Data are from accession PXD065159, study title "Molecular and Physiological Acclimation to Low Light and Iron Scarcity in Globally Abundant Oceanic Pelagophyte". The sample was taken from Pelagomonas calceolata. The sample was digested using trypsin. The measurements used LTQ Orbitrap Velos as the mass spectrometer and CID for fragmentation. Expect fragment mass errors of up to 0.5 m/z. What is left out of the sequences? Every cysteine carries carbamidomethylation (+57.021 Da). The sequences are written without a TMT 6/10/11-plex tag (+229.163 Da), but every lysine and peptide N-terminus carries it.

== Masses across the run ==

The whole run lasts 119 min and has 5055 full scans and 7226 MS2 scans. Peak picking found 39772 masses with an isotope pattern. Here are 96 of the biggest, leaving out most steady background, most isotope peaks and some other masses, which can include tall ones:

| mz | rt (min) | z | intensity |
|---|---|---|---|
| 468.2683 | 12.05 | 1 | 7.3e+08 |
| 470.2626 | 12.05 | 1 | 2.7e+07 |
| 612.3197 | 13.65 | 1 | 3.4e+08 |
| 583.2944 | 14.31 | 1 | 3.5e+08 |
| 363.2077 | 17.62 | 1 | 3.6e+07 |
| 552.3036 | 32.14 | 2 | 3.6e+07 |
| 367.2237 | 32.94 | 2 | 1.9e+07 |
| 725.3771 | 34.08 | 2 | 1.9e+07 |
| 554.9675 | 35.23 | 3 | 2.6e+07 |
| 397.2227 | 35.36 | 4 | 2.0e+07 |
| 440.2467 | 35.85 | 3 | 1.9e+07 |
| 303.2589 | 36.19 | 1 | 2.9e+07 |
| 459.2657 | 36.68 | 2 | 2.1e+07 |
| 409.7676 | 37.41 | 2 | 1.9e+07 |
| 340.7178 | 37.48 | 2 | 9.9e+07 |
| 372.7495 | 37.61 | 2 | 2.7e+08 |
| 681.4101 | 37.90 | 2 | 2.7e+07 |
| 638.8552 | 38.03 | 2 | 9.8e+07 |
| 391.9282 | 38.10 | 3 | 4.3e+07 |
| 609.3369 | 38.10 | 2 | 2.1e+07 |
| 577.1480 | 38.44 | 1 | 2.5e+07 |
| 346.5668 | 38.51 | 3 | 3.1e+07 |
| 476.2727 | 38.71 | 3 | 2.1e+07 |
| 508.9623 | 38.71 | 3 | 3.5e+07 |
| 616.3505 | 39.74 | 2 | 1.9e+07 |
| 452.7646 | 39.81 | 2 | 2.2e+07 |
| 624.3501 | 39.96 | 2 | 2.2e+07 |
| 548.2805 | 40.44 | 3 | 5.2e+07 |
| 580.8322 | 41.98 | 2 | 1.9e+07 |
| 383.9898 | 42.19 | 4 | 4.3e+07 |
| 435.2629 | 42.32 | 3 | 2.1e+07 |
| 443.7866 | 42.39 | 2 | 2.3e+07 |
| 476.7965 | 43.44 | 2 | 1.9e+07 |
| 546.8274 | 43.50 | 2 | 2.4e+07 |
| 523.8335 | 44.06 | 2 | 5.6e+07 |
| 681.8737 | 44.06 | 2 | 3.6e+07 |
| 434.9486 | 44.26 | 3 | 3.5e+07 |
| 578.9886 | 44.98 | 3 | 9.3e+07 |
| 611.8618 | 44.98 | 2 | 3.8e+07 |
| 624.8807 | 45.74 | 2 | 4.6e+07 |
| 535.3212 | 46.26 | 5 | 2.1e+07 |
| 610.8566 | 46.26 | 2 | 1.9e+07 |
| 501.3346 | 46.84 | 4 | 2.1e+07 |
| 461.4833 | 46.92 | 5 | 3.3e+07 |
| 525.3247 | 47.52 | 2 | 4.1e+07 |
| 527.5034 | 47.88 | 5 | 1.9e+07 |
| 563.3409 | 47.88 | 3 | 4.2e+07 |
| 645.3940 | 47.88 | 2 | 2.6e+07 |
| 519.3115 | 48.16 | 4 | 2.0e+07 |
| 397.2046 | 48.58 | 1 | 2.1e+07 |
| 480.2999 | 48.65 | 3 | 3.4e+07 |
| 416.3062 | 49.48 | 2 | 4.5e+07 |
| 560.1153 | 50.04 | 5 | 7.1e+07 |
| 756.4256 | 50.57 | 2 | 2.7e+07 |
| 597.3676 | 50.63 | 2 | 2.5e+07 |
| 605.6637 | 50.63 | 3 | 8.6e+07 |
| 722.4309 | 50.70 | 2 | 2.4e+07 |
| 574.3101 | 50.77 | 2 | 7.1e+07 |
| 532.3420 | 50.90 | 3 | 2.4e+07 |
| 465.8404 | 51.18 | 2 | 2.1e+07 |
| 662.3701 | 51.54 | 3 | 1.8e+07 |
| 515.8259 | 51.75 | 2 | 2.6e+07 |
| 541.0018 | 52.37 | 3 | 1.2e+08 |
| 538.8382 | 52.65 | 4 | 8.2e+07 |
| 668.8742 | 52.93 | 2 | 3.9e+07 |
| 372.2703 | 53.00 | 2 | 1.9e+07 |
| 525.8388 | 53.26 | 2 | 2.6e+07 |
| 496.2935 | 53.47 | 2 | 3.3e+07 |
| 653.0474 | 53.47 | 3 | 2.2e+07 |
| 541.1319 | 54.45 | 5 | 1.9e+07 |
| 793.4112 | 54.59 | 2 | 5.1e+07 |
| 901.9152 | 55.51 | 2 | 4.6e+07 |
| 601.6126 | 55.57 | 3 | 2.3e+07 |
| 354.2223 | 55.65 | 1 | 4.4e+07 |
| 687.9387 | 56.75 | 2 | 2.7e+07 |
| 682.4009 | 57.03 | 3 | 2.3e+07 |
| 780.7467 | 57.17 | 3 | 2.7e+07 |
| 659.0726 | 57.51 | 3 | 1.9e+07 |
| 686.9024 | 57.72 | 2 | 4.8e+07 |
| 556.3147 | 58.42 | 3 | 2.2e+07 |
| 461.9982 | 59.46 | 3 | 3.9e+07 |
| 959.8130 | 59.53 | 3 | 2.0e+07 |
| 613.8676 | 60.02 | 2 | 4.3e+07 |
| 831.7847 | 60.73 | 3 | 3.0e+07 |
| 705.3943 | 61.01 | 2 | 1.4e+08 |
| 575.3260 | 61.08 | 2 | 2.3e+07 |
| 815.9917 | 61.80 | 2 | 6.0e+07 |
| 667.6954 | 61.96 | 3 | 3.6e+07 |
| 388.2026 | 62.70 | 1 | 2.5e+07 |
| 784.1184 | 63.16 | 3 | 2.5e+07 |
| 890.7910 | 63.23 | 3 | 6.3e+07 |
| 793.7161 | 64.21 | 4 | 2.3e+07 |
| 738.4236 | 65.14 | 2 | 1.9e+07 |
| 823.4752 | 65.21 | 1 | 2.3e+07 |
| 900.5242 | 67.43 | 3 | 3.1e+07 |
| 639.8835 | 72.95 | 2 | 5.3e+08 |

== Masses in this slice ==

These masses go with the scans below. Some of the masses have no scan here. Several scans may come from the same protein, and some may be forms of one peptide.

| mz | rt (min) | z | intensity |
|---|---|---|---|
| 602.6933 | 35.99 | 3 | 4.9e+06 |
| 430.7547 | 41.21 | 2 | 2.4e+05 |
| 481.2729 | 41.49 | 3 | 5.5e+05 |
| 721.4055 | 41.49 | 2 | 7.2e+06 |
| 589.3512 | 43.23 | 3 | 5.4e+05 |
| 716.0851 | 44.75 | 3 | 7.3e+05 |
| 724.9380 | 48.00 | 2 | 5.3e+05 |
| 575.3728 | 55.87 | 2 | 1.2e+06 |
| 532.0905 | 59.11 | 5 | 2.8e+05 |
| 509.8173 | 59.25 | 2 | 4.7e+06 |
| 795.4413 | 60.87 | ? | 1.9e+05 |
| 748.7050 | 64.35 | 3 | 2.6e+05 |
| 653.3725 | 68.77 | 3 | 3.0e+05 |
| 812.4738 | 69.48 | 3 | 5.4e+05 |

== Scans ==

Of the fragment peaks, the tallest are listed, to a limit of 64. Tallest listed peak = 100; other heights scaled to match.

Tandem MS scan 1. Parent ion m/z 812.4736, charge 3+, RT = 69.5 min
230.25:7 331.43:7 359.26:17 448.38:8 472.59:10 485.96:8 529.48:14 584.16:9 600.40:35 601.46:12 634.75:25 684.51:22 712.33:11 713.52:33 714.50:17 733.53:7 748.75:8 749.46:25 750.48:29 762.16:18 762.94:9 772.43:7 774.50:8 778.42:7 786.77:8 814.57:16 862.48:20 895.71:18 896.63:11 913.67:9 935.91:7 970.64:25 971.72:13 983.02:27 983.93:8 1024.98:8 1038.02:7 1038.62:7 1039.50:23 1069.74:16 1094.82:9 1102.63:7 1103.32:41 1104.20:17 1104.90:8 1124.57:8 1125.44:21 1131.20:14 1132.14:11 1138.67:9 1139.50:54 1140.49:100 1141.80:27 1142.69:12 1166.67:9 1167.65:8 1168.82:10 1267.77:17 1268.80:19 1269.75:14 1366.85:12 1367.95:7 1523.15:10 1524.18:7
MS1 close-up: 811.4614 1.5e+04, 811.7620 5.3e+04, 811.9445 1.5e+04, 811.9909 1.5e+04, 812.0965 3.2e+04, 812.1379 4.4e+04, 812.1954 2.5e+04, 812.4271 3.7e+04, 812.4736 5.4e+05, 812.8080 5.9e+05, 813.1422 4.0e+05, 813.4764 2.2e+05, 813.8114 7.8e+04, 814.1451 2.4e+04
Likeliest peptide: ELGALTVGVVTKPFGFEGR
Confidence: 0.99
Source protein: Cell division protein FtsZ (PECAL_6P05840, A0A8J2T1V5)
Ions assigned: 359.26 (b1), 485.96 (b8(2+)), 529.48 (b3), 600.40 (b4), 601.46 (b4 13C), 634.75 (y9(2+)), 712.33 (y6), 713.52 (b5), 714.50 (b5 13C), 733.53 (y11(2+)), 762.16 (y12(2+)), 814.57 (b6), 862.48 (b13(2+) or y14(2+)), 895.71 (b7-H2O), 896.63 (b7-H2O 13C), 913.67 (b7), 970.64 (b8), 971.72 (b8 13C), 983.02 (y17(2+)), 1038.02 (b16(2+)), 1039.50 (y18(2+)), 1069.74 (b9), 1102.63 (b17(2+)), 1131.20 (b18(2+)), 1166.67 (y8), 1167.65 (y8 13C), 1168.82 (b10), 1267.77 (y9), 1366.85 (y10), 1367.95 (y10 13C)

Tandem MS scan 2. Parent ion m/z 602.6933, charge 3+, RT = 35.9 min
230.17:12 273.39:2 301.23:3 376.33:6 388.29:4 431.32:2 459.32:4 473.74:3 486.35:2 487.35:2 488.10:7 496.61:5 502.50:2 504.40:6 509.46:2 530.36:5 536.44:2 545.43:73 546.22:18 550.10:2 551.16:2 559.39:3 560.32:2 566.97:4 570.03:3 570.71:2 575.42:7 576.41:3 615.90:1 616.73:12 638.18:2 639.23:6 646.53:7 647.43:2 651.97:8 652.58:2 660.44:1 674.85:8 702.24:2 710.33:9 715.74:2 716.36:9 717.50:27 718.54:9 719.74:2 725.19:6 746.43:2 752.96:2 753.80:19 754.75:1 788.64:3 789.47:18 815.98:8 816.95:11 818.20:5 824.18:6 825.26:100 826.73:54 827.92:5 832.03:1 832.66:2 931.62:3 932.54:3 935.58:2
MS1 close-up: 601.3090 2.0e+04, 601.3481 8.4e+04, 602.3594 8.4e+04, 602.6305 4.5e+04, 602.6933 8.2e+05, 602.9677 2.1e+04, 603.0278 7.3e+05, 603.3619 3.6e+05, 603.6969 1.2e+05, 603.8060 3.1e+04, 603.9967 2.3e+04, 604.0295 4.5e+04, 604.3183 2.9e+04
Likeliest peptide: ASAASKDAAAQK
Confidence: 0.99
Source protein: Uncharacterized protein (PCAL00307_LOCUS15686, A0A7S4EAJ0)
Ions assigned: 230.17 (b3(2+)), 301.23 (b1), 376.33 (y1), 388.29 (b2), 431.32 (a3), 459.32 (b3), 488.10 (b6(2+)), 504.40 (y2), 530.36 (b4), 545.43 (b7(2+)), 575.42 (y3), 576.41 (y3 13C), 616.73 (b9(2+)), 646.53 (y4), 647.43 (y4 13C), 651.97 (b10(2+)), 710.33 (y10(2+)), 716.36 (b11(2+)), 717.50 (y5), 718.54 (y5 13C), 753.80 (y11(2+)), 832.66 (y6)

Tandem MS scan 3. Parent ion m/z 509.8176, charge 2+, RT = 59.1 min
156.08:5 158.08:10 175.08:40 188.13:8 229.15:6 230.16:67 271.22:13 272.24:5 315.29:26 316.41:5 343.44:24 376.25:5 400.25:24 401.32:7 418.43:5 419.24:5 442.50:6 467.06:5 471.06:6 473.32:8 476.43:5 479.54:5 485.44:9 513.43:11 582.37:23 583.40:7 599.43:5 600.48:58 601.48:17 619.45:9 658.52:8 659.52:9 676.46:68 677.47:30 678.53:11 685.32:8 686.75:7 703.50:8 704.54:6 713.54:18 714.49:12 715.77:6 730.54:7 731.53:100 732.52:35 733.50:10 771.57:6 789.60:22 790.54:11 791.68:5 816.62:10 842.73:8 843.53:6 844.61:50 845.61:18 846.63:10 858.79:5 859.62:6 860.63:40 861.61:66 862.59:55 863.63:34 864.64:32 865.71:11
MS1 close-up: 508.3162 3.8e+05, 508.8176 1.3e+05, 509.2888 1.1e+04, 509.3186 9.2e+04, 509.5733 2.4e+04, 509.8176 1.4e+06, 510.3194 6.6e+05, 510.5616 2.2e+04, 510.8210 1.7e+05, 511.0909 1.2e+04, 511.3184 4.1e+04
Likeliest peptide: IGLSMIR
Confidence: 0.99
Source protein: Cysteine synthase (PCAL00307_LOCUS2905, A0A7S3ZMB8)
Ions assigned: 158.08 (y1-NH3), 175.08 (y1), 271.22 (y2-NH3), 315.29 (a1), 343.44 (b1), 400.25 (b2), 485.44 (a3), 513.43 (b3), 582.37 (b4-H2O), 583.40 (b4-H2O 13C), 600.48 (b4), 601.48 (b4 13C), 619.45 (y5), 658.52 (y6-H2O), 659.52 (y6-NH3), 676.46 (y6), 677.47 (y6 13C), 703.50 (a5), 713.54 (b5-H2O), 731.53 (b5), 732.52 (b5 13C), 816.62 (a6), 844.61 (b6), 845.61 (b6 13C)

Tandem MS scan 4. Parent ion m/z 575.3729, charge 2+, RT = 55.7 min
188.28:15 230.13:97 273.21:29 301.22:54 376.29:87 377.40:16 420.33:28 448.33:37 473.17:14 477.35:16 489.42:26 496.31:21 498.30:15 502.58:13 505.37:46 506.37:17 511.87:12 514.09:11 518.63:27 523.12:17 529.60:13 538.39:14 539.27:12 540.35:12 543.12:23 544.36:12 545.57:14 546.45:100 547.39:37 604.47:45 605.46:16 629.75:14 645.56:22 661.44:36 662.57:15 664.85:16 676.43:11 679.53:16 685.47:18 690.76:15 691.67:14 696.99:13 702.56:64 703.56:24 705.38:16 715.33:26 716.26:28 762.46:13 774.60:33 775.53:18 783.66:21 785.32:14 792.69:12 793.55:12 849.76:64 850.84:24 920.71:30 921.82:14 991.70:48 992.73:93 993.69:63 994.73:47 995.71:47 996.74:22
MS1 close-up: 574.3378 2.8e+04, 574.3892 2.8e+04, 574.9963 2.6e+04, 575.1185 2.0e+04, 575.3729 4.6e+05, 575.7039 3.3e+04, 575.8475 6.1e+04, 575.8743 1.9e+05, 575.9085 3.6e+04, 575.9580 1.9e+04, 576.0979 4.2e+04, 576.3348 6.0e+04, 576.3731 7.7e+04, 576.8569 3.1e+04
Likeliest peptide: AFGVGIK
Confidence: 0.99
Source protein: enoyl-CoA hydratase (PECAL_3P01860, A0A8J2SHD3)
Ions assigned: 273.21 (a1), 301.22 (b1), 376.29 (y1), 377.40 (y1 13C), 420.33 (a2), 448.33 (b2), 477.35 (a3), 489.42 (y2), 505.37 (b3), 506.37 (b3 13C), 546.45 (y3), 547.39 (y3 13C), 604.47 (b4), 605.46 (b4 13C), 645.56 (y4), 661.44 (b5), 662.57 (b5 13C), 685.47 (y5-NH3), 702.56 (y5), 703.56 (y5 13C), 774.60 (b6), 775.53 (b6 13C), 849.76 (y6), 850.84 (y6 13C)

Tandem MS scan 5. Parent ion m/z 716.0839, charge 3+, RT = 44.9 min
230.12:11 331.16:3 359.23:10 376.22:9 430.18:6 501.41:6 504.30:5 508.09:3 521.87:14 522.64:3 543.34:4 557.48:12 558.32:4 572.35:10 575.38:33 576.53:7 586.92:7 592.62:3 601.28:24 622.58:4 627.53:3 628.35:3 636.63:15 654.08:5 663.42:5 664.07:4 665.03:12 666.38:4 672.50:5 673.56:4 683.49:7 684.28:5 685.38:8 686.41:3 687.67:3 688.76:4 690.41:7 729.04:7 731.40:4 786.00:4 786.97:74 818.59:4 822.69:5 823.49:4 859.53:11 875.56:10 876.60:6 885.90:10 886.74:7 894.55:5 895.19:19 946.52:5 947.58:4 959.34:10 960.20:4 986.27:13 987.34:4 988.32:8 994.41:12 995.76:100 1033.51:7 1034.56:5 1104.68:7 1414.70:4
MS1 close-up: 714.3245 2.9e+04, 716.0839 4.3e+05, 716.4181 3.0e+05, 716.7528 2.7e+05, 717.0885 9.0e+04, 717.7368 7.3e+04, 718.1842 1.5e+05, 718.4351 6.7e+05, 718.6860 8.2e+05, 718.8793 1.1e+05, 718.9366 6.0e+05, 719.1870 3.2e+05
Likeliest peptide: EAAALKASAGQDAQK
Confidence: 0.99
Source protein: Uncharacterized protein (PCAL00307_LOCUS15686, A0A7S4EAJ0)
Ions assigned: 331.16 (a1), 359.23 (b1), 376.22 (y1), 430.18 (b2), 501.41 (b3), 504.30 (y2), 521.87 (b6(2+)), 557.48 (b7(2+)), 572.35 (b4), 575.38 (y3), 576.53 (y3 13C), 601.28 (b8(2+)), 636.63 (b9(2+)), 665.03 (b10(2+)), 685.38 (b5), 686.41 (b5 13C), 690.41 (y4), 729.04 (b11(2+)), 731.40 (y10(2+)), 818.59 (y5), 875.56 (y6), 876.60 (y6 13C), 885.90 (b14(2+) or y14-H2O(2+)), 894.55 (y14(2+)), 946.52 (y7), 947.58 (y7 13C), 1033.51 (y8), 1034.56 (y8 13C), 1104.68 (y9)

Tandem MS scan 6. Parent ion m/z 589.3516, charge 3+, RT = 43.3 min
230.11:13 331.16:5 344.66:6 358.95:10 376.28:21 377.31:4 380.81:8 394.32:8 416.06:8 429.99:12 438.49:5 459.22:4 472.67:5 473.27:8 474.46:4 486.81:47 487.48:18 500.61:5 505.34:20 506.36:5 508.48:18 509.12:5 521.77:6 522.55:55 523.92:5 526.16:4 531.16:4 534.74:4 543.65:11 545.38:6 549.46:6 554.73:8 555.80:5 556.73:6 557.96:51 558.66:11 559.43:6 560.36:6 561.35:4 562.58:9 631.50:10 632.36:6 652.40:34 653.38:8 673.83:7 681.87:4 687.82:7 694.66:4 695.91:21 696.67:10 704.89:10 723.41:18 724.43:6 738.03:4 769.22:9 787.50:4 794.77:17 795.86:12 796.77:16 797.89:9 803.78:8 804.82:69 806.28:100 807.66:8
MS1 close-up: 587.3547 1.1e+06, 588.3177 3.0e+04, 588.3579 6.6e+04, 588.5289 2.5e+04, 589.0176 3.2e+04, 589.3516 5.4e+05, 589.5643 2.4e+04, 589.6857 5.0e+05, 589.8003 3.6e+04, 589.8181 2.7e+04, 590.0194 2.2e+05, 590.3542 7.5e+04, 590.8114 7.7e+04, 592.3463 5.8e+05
Likeliest peptide: EKAANAAFEK
Confidence: 0.99
Source protein: Uncharacterized protein (PCAL00307_LOCUS15686, A0A7S4EAJ0)
Ions assigned: 358.95 (b2(2+)), 376.28 (y1), 377.31 (y1 13C), 394.32 (b3(2+)), 429.99 (b4(2+)), 486.81 (b5(2+)), 505.34 (y2), 506.36 (y2 13C), 522.55 (b6(2+)), 557.96 (b7(2+)), 631.50 (b8(2+)), 652.40 (y3), 653.38 (y3 13C), 704.89 (y9(2+)), 723.41 (y4), 724.43 (y4 13C), 787.50 (b3)

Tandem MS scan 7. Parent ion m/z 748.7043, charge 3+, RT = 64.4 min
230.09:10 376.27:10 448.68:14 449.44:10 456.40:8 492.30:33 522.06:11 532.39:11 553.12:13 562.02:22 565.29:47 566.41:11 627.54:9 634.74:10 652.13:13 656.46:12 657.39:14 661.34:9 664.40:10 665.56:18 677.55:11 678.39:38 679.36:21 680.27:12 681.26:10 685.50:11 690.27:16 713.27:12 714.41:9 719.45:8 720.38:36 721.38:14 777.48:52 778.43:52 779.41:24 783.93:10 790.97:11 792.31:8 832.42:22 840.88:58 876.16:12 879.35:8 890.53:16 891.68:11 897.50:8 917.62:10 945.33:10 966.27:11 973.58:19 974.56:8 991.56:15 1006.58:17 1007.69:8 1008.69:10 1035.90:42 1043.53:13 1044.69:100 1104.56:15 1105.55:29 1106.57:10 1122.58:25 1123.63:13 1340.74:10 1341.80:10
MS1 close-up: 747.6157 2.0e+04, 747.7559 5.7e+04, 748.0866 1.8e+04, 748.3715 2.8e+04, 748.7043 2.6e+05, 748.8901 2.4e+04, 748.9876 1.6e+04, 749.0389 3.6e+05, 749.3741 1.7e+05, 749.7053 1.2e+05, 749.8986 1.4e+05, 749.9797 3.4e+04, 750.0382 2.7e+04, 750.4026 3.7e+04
Likeliest peptide: GYDIVLTMPESMSMERR
Confidence: 0.99
Source protein: Cysteine synthase (PCAL00307_LOCUS2905, A0A7S3ZMB8)
Ions assigned: 448.68 (y7(2+)), 562.02 (b8(2+) or y9(2+)), 565.29 (b3), 566.41 (b3 13C), 627.54 (y10(2+)), 678.39 (y5 or b4), 777.48 (b5), 783.93 (y13(2+) or b12(2+)), 840.88 (y14(2+)), 879.35 (y7-NH3), 890.53 (b6), 891.68 (b6 13C), 973.58 (b7-H2O), 974.56 (b7-H2O 13C), 991.56 (b7), 1035.90 (b16(2+)), 1104.56 (y9-H2O or b8-H2O), 1122.58 (b8 or y9)

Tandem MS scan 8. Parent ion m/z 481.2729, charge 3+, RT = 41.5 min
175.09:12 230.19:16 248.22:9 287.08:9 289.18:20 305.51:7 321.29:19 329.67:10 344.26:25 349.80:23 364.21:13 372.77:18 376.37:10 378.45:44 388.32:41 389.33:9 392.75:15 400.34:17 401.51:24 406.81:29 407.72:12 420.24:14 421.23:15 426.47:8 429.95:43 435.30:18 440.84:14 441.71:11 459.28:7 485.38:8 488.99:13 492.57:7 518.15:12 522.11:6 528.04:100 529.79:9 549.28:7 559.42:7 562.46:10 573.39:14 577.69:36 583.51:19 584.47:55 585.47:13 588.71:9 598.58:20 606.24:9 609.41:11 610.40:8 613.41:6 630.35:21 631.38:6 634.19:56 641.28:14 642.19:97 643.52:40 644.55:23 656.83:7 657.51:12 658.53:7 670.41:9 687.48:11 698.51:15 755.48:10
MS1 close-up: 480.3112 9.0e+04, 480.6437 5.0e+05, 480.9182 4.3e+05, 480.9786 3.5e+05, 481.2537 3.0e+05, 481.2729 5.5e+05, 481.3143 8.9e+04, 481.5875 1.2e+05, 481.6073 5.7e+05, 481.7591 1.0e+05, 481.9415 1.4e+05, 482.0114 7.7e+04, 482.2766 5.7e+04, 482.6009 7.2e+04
Likeliest peptide: VVGVGGGGGNAVNR
Confidence: 0.99
Source protein: Cell division protein FtsZ (PECAL_6P05840, A0A8J2T1V5)
Ions assigned: 175.09 (y1), 289.18 (y2), 344.26 (y7(2+)), 372.77 (y8(2+)), 378.45 (b7(2+)), 388.32 (y3), 389.33 (y3 13C), 400.34 (a2), 401.51 (y9(2+)), 406.81 (b8(2+)), 429.95 (y10(2+)), 435.30 (b9(2+)), 459.28 (y4), 485.38 (b3), 492.57 (b10(2+)), 528.04 (b11(2+)), 573.39 (y5), 577.69 (b12(2+)), 584.47 (b4), 585.47 (b4 13C), 630.35 (y6), 631.38 (y6 13C), 634.19 (b13(2+)), 687.48 (y7), 698.51 (b6), 755.48 (b7)

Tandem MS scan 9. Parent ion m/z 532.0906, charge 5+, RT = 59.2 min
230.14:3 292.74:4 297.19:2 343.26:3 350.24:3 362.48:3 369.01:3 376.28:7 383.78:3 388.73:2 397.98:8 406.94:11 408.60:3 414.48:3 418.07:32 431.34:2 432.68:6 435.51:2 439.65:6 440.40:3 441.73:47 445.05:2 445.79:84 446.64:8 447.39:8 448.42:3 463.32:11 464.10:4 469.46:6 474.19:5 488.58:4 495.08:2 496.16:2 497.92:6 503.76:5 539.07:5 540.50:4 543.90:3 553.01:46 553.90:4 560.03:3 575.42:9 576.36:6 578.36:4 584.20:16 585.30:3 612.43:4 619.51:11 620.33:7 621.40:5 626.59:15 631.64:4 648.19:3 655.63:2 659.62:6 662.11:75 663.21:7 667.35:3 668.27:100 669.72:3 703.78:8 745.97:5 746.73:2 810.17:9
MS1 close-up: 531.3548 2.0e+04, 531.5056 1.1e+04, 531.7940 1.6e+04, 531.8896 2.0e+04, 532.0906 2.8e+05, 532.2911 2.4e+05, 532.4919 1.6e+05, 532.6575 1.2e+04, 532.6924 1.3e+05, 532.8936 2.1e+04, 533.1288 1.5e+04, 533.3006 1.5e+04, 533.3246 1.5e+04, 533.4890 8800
Likeliest peptide: LADEHGDHFAPAQLLLDHAK
Confidence: 0.99
Source protein: enoyl-CoA hydratase (PECAL_3P01860, A0A8J2SHD3)
Ions assigned: 343.26 (b1), 376.28 (y1), 406.94 (y5(2+)), 441.73 (b10(3+)), 445.79 (y10(3+)), 447.39 (y2), 448.42 (y2 13C), 463.32 (y6(2+) or y11-H2O(3+)), 553.01 (b8(2+)), 584.20 (y3 or y8(2+)), 619.51 (y9(2+)), 626.59 (b9(2+)), 662.11 (b10(2+)), 668.27 (y10(2+)), 810.17 (b13(2+))

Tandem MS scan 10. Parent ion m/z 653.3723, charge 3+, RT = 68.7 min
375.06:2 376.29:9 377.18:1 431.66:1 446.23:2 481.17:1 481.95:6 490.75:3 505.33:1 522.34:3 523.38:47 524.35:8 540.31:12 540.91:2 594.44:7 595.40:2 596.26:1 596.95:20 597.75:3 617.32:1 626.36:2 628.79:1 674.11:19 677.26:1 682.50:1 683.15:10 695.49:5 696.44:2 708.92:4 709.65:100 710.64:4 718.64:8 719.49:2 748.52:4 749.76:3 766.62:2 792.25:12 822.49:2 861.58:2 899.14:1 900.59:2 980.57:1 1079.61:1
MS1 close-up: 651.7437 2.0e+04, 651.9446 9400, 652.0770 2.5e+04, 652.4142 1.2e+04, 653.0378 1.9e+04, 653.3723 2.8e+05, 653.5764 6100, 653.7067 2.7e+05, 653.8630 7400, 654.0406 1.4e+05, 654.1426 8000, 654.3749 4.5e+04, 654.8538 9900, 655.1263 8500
Likeliest peptide: TM[Oxidation]GSTVSAVLATAFK
Confidence: 0.99
Source protein: Nodulation protein E (PCAL00307_LOCUS12065, A0A7S3ZWU6)
Ions assigned: 376.29 (y1), 377.18 (y1 13C), 490.75 (b8(2+)), 523.38 (y2), 524.35 (y2 13C), 540.31 (b9(2+)), 594.44 (y3), 595.40 (y3 13C), 596.95 (b10(2+)), 674.11 (b12-H2O(2+)), 683.15 (b12(2+)), 695.49 (y4), 696.44 (y4 13C), 709.65 (b13-H2O(2+)), 718.64 (b13(2+)), 748.52 (y5-H2O), 792.25 (b14(2+)), 980.57 (b8), 1079.61 (b9)

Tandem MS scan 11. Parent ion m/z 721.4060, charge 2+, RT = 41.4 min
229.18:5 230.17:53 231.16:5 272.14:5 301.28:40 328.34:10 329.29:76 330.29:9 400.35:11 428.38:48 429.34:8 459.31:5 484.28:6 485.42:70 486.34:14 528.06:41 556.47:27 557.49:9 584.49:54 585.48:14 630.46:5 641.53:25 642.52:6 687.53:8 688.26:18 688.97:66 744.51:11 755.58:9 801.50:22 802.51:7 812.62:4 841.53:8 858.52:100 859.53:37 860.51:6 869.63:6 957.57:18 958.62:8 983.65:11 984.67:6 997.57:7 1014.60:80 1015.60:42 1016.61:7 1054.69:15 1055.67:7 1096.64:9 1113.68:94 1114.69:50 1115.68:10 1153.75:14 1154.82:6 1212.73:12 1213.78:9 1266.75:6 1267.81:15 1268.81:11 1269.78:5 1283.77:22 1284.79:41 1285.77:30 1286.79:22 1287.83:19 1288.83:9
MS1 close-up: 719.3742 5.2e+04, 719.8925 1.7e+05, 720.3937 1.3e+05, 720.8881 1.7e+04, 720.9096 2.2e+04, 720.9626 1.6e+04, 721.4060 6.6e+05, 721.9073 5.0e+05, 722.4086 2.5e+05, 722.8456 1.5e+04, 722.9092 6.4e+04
Same neutral mass as scan 8, at another charge and at about the same time. Shared peaks include that scan's b3, b4, b7, y4, y6 and y7.
Likeliest peptide: VVGVGGGGGNAVNR
Confidence: 0.99
Source protein: Cell division protein FtsZ (PECAL_6P05840, A0A8J2T1V5)
Ions assigned: 272.14 (y2-NH3), 301.28 (a1), 329.29 (b1), 400.35 (a2), 428.38 (b2), 429.34 (b2 13C), 459.31 (y4), 485.42 (b3), 486.34 (b3 13C), 556.47 (a4), 584.49 (b4), 585.48 (b4 13C), 630.46 (y6), 641.53 (b5), 642.52 (b5 13C), 687.53 (y7), 744.51 (y8), 755.58 (b7), 801.50 (y9), 802.51 (y9 13C), 812.62 (b8), 858.52 (y10), 859.53 (y10 13C), 869.63 (b9), 957.57 (y11), 958.62 (y11 13C), 983.65 (b10), 984.67 (b10 13C), 997.57 (y12-NH3), 1014.60 (y12), 1015.60 (y12 13C), 1054.69 (b11), 1055.67 (b11 13C), 1096.64 (y13-NH3), 1113.68 (y13), 1114.69 (y13 13C), 1153.75 (b12), 1154.82 (b12 13C), 1267.81 (b13), 1268.81 (b13 13C)

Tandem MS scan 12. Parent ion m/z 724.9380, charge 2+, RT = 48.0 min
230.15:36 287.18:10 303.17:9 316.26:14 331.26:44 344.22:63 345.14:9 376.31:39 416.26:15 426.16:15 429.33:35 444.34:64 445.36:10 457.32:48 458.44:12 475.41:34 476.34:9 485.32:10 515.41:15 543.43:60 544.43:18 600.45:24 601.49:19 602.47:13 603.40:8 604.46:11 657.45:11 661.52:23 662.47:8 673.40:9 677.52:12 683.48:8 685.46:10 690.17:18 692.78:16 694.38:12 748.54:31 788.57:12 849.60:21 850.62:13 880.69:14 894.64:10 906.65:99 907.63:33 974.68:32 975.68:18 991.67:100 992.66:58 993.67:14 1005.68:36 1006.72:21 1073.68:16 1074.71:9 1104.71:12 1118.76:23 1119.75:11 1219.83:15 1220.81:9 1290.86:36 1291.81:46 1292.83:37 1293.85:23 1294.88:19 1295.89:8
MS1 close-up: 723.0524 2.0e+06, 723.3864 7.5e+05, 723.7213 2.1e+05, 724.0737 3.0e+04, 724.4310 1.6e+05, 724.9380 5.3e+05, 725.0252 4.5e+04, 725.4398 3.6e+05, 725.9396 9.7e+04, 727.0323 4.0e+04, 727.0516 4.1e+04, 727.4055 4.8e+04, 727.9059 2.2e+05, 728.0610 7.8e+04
Likeliest peptide: TLVGTSGEVK
Confidence: 0.99
Source protein: Histone H1 (PECAL_4P11490, A0A8J2X491)
Ions assigned: 331.26 (b1), 376.31 (y1), 444.34 (b2), 445.36 (b2 13C), 457.32 (y2-H2O), 475.41 (y2), 476.34 (y2 13C), 515.41 (a3), 543.43 (b3), 544.43 (b3 13C), 600.45 (b4), 604.46 (y3), 661.52 (y4), 662.47 (y4 13C), 683.48 (b5-H2O), 748.54 (y5), 788.57 (b6), 849.60 (y6), 850.62 (y6 13C), 906.65 (y7), 907.63 (y7 13C), 974.68 (b8), 975.68 (b8 13C), 1005.68 (y8), 1006.72 (y8 13C), 1073.68 (b9), 1074.71 (b9 13C), 1118.76 (y9), 1119.75 (y9 13C)

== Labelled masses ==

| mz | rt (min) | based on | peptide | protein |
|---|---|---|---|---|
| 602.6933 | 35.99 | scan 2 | ASAASKDAAAQK | Uncharacterized protein (A0A7S4EAJ0) |
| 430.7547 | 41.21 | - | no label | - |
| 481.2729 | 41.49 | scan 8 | VVGVGGGGGNAVNR | Cell division protein FtsZ (A0A8J2T1V5) |
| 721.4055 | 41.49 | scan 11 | VVGVGGGGGNAVNR | Cell division protein FtsZ (A0A8J2T1V5) |
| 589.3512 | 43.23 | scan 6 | EKAANAAFEK | Uncharacterized protein (A0A7S4EAJ0) |
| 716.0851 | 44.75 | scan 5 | EAAALKASAGQDAQK | Uncharacterized protein (A0A7S4EAJ0) |
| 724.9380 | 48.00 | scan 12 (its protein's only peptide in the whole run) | TLVGTSGEVK | Histone H1 (A0A8J2X491) (rests on one peptide) |
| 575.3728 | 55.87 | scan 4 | AFGVGIK | enoyl-CoA hydratase (A0A8J2SHD3) |
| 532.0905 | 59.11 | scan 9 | LADEHGDHFAPAQLLLDHAK | enoyl-CoA hydratase (A0A8J2SHD3) |
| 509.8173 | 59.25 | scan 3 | IGLSMIR | Cysteine synthase (A0A7S3ZMB8) |
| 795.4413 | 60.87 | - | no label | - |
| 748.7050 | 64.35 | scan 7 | GYDIVLTMPESMSMERR | Cysteine synthase (A0A7S3ZMB8) |
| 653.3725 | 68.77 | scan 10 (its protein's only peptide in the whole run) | TM[Oxidation]GSTVSAVLATAFK | Nodulation protein E (A0A7S3ZWU6) (rests on one peptide) |
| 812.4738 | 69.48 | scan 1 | ELGALTVGVVTKPFGFEGR | Cell division protein FtsZ (A0A8J2T1V5) |

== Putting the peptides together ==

- Scans 1, 8 and 11: 2 peptides of Cell division protein FtsZ (PECAL_6P05840, A0A8J2T1V5). These scans cover residues 80-93 and 177-195 of its 647 residues.
- Scans 2, 5 and 6: 3 peptides of Uncharacterized protein (PCAL00307_LOCUS15686, A0A7S4EAJ0). These scans cover residues 288-297, 369-380 and 408-422 of its 616 residues.
- Scans 3 and 7: 2 peptides of Cysteine synthase (PCAL00307_LOCUS2905, A0A7S3ZMB8). These scans cover residues 78-84 and 119-135 of its 351 residues.
- Scans 4 and 9: 2 peptides of enoyl-CoA hydratase (PECAL_3P01860, A0A8J2SHD3). These scans cover residues 507-513 and 717-736 of its 743 residues.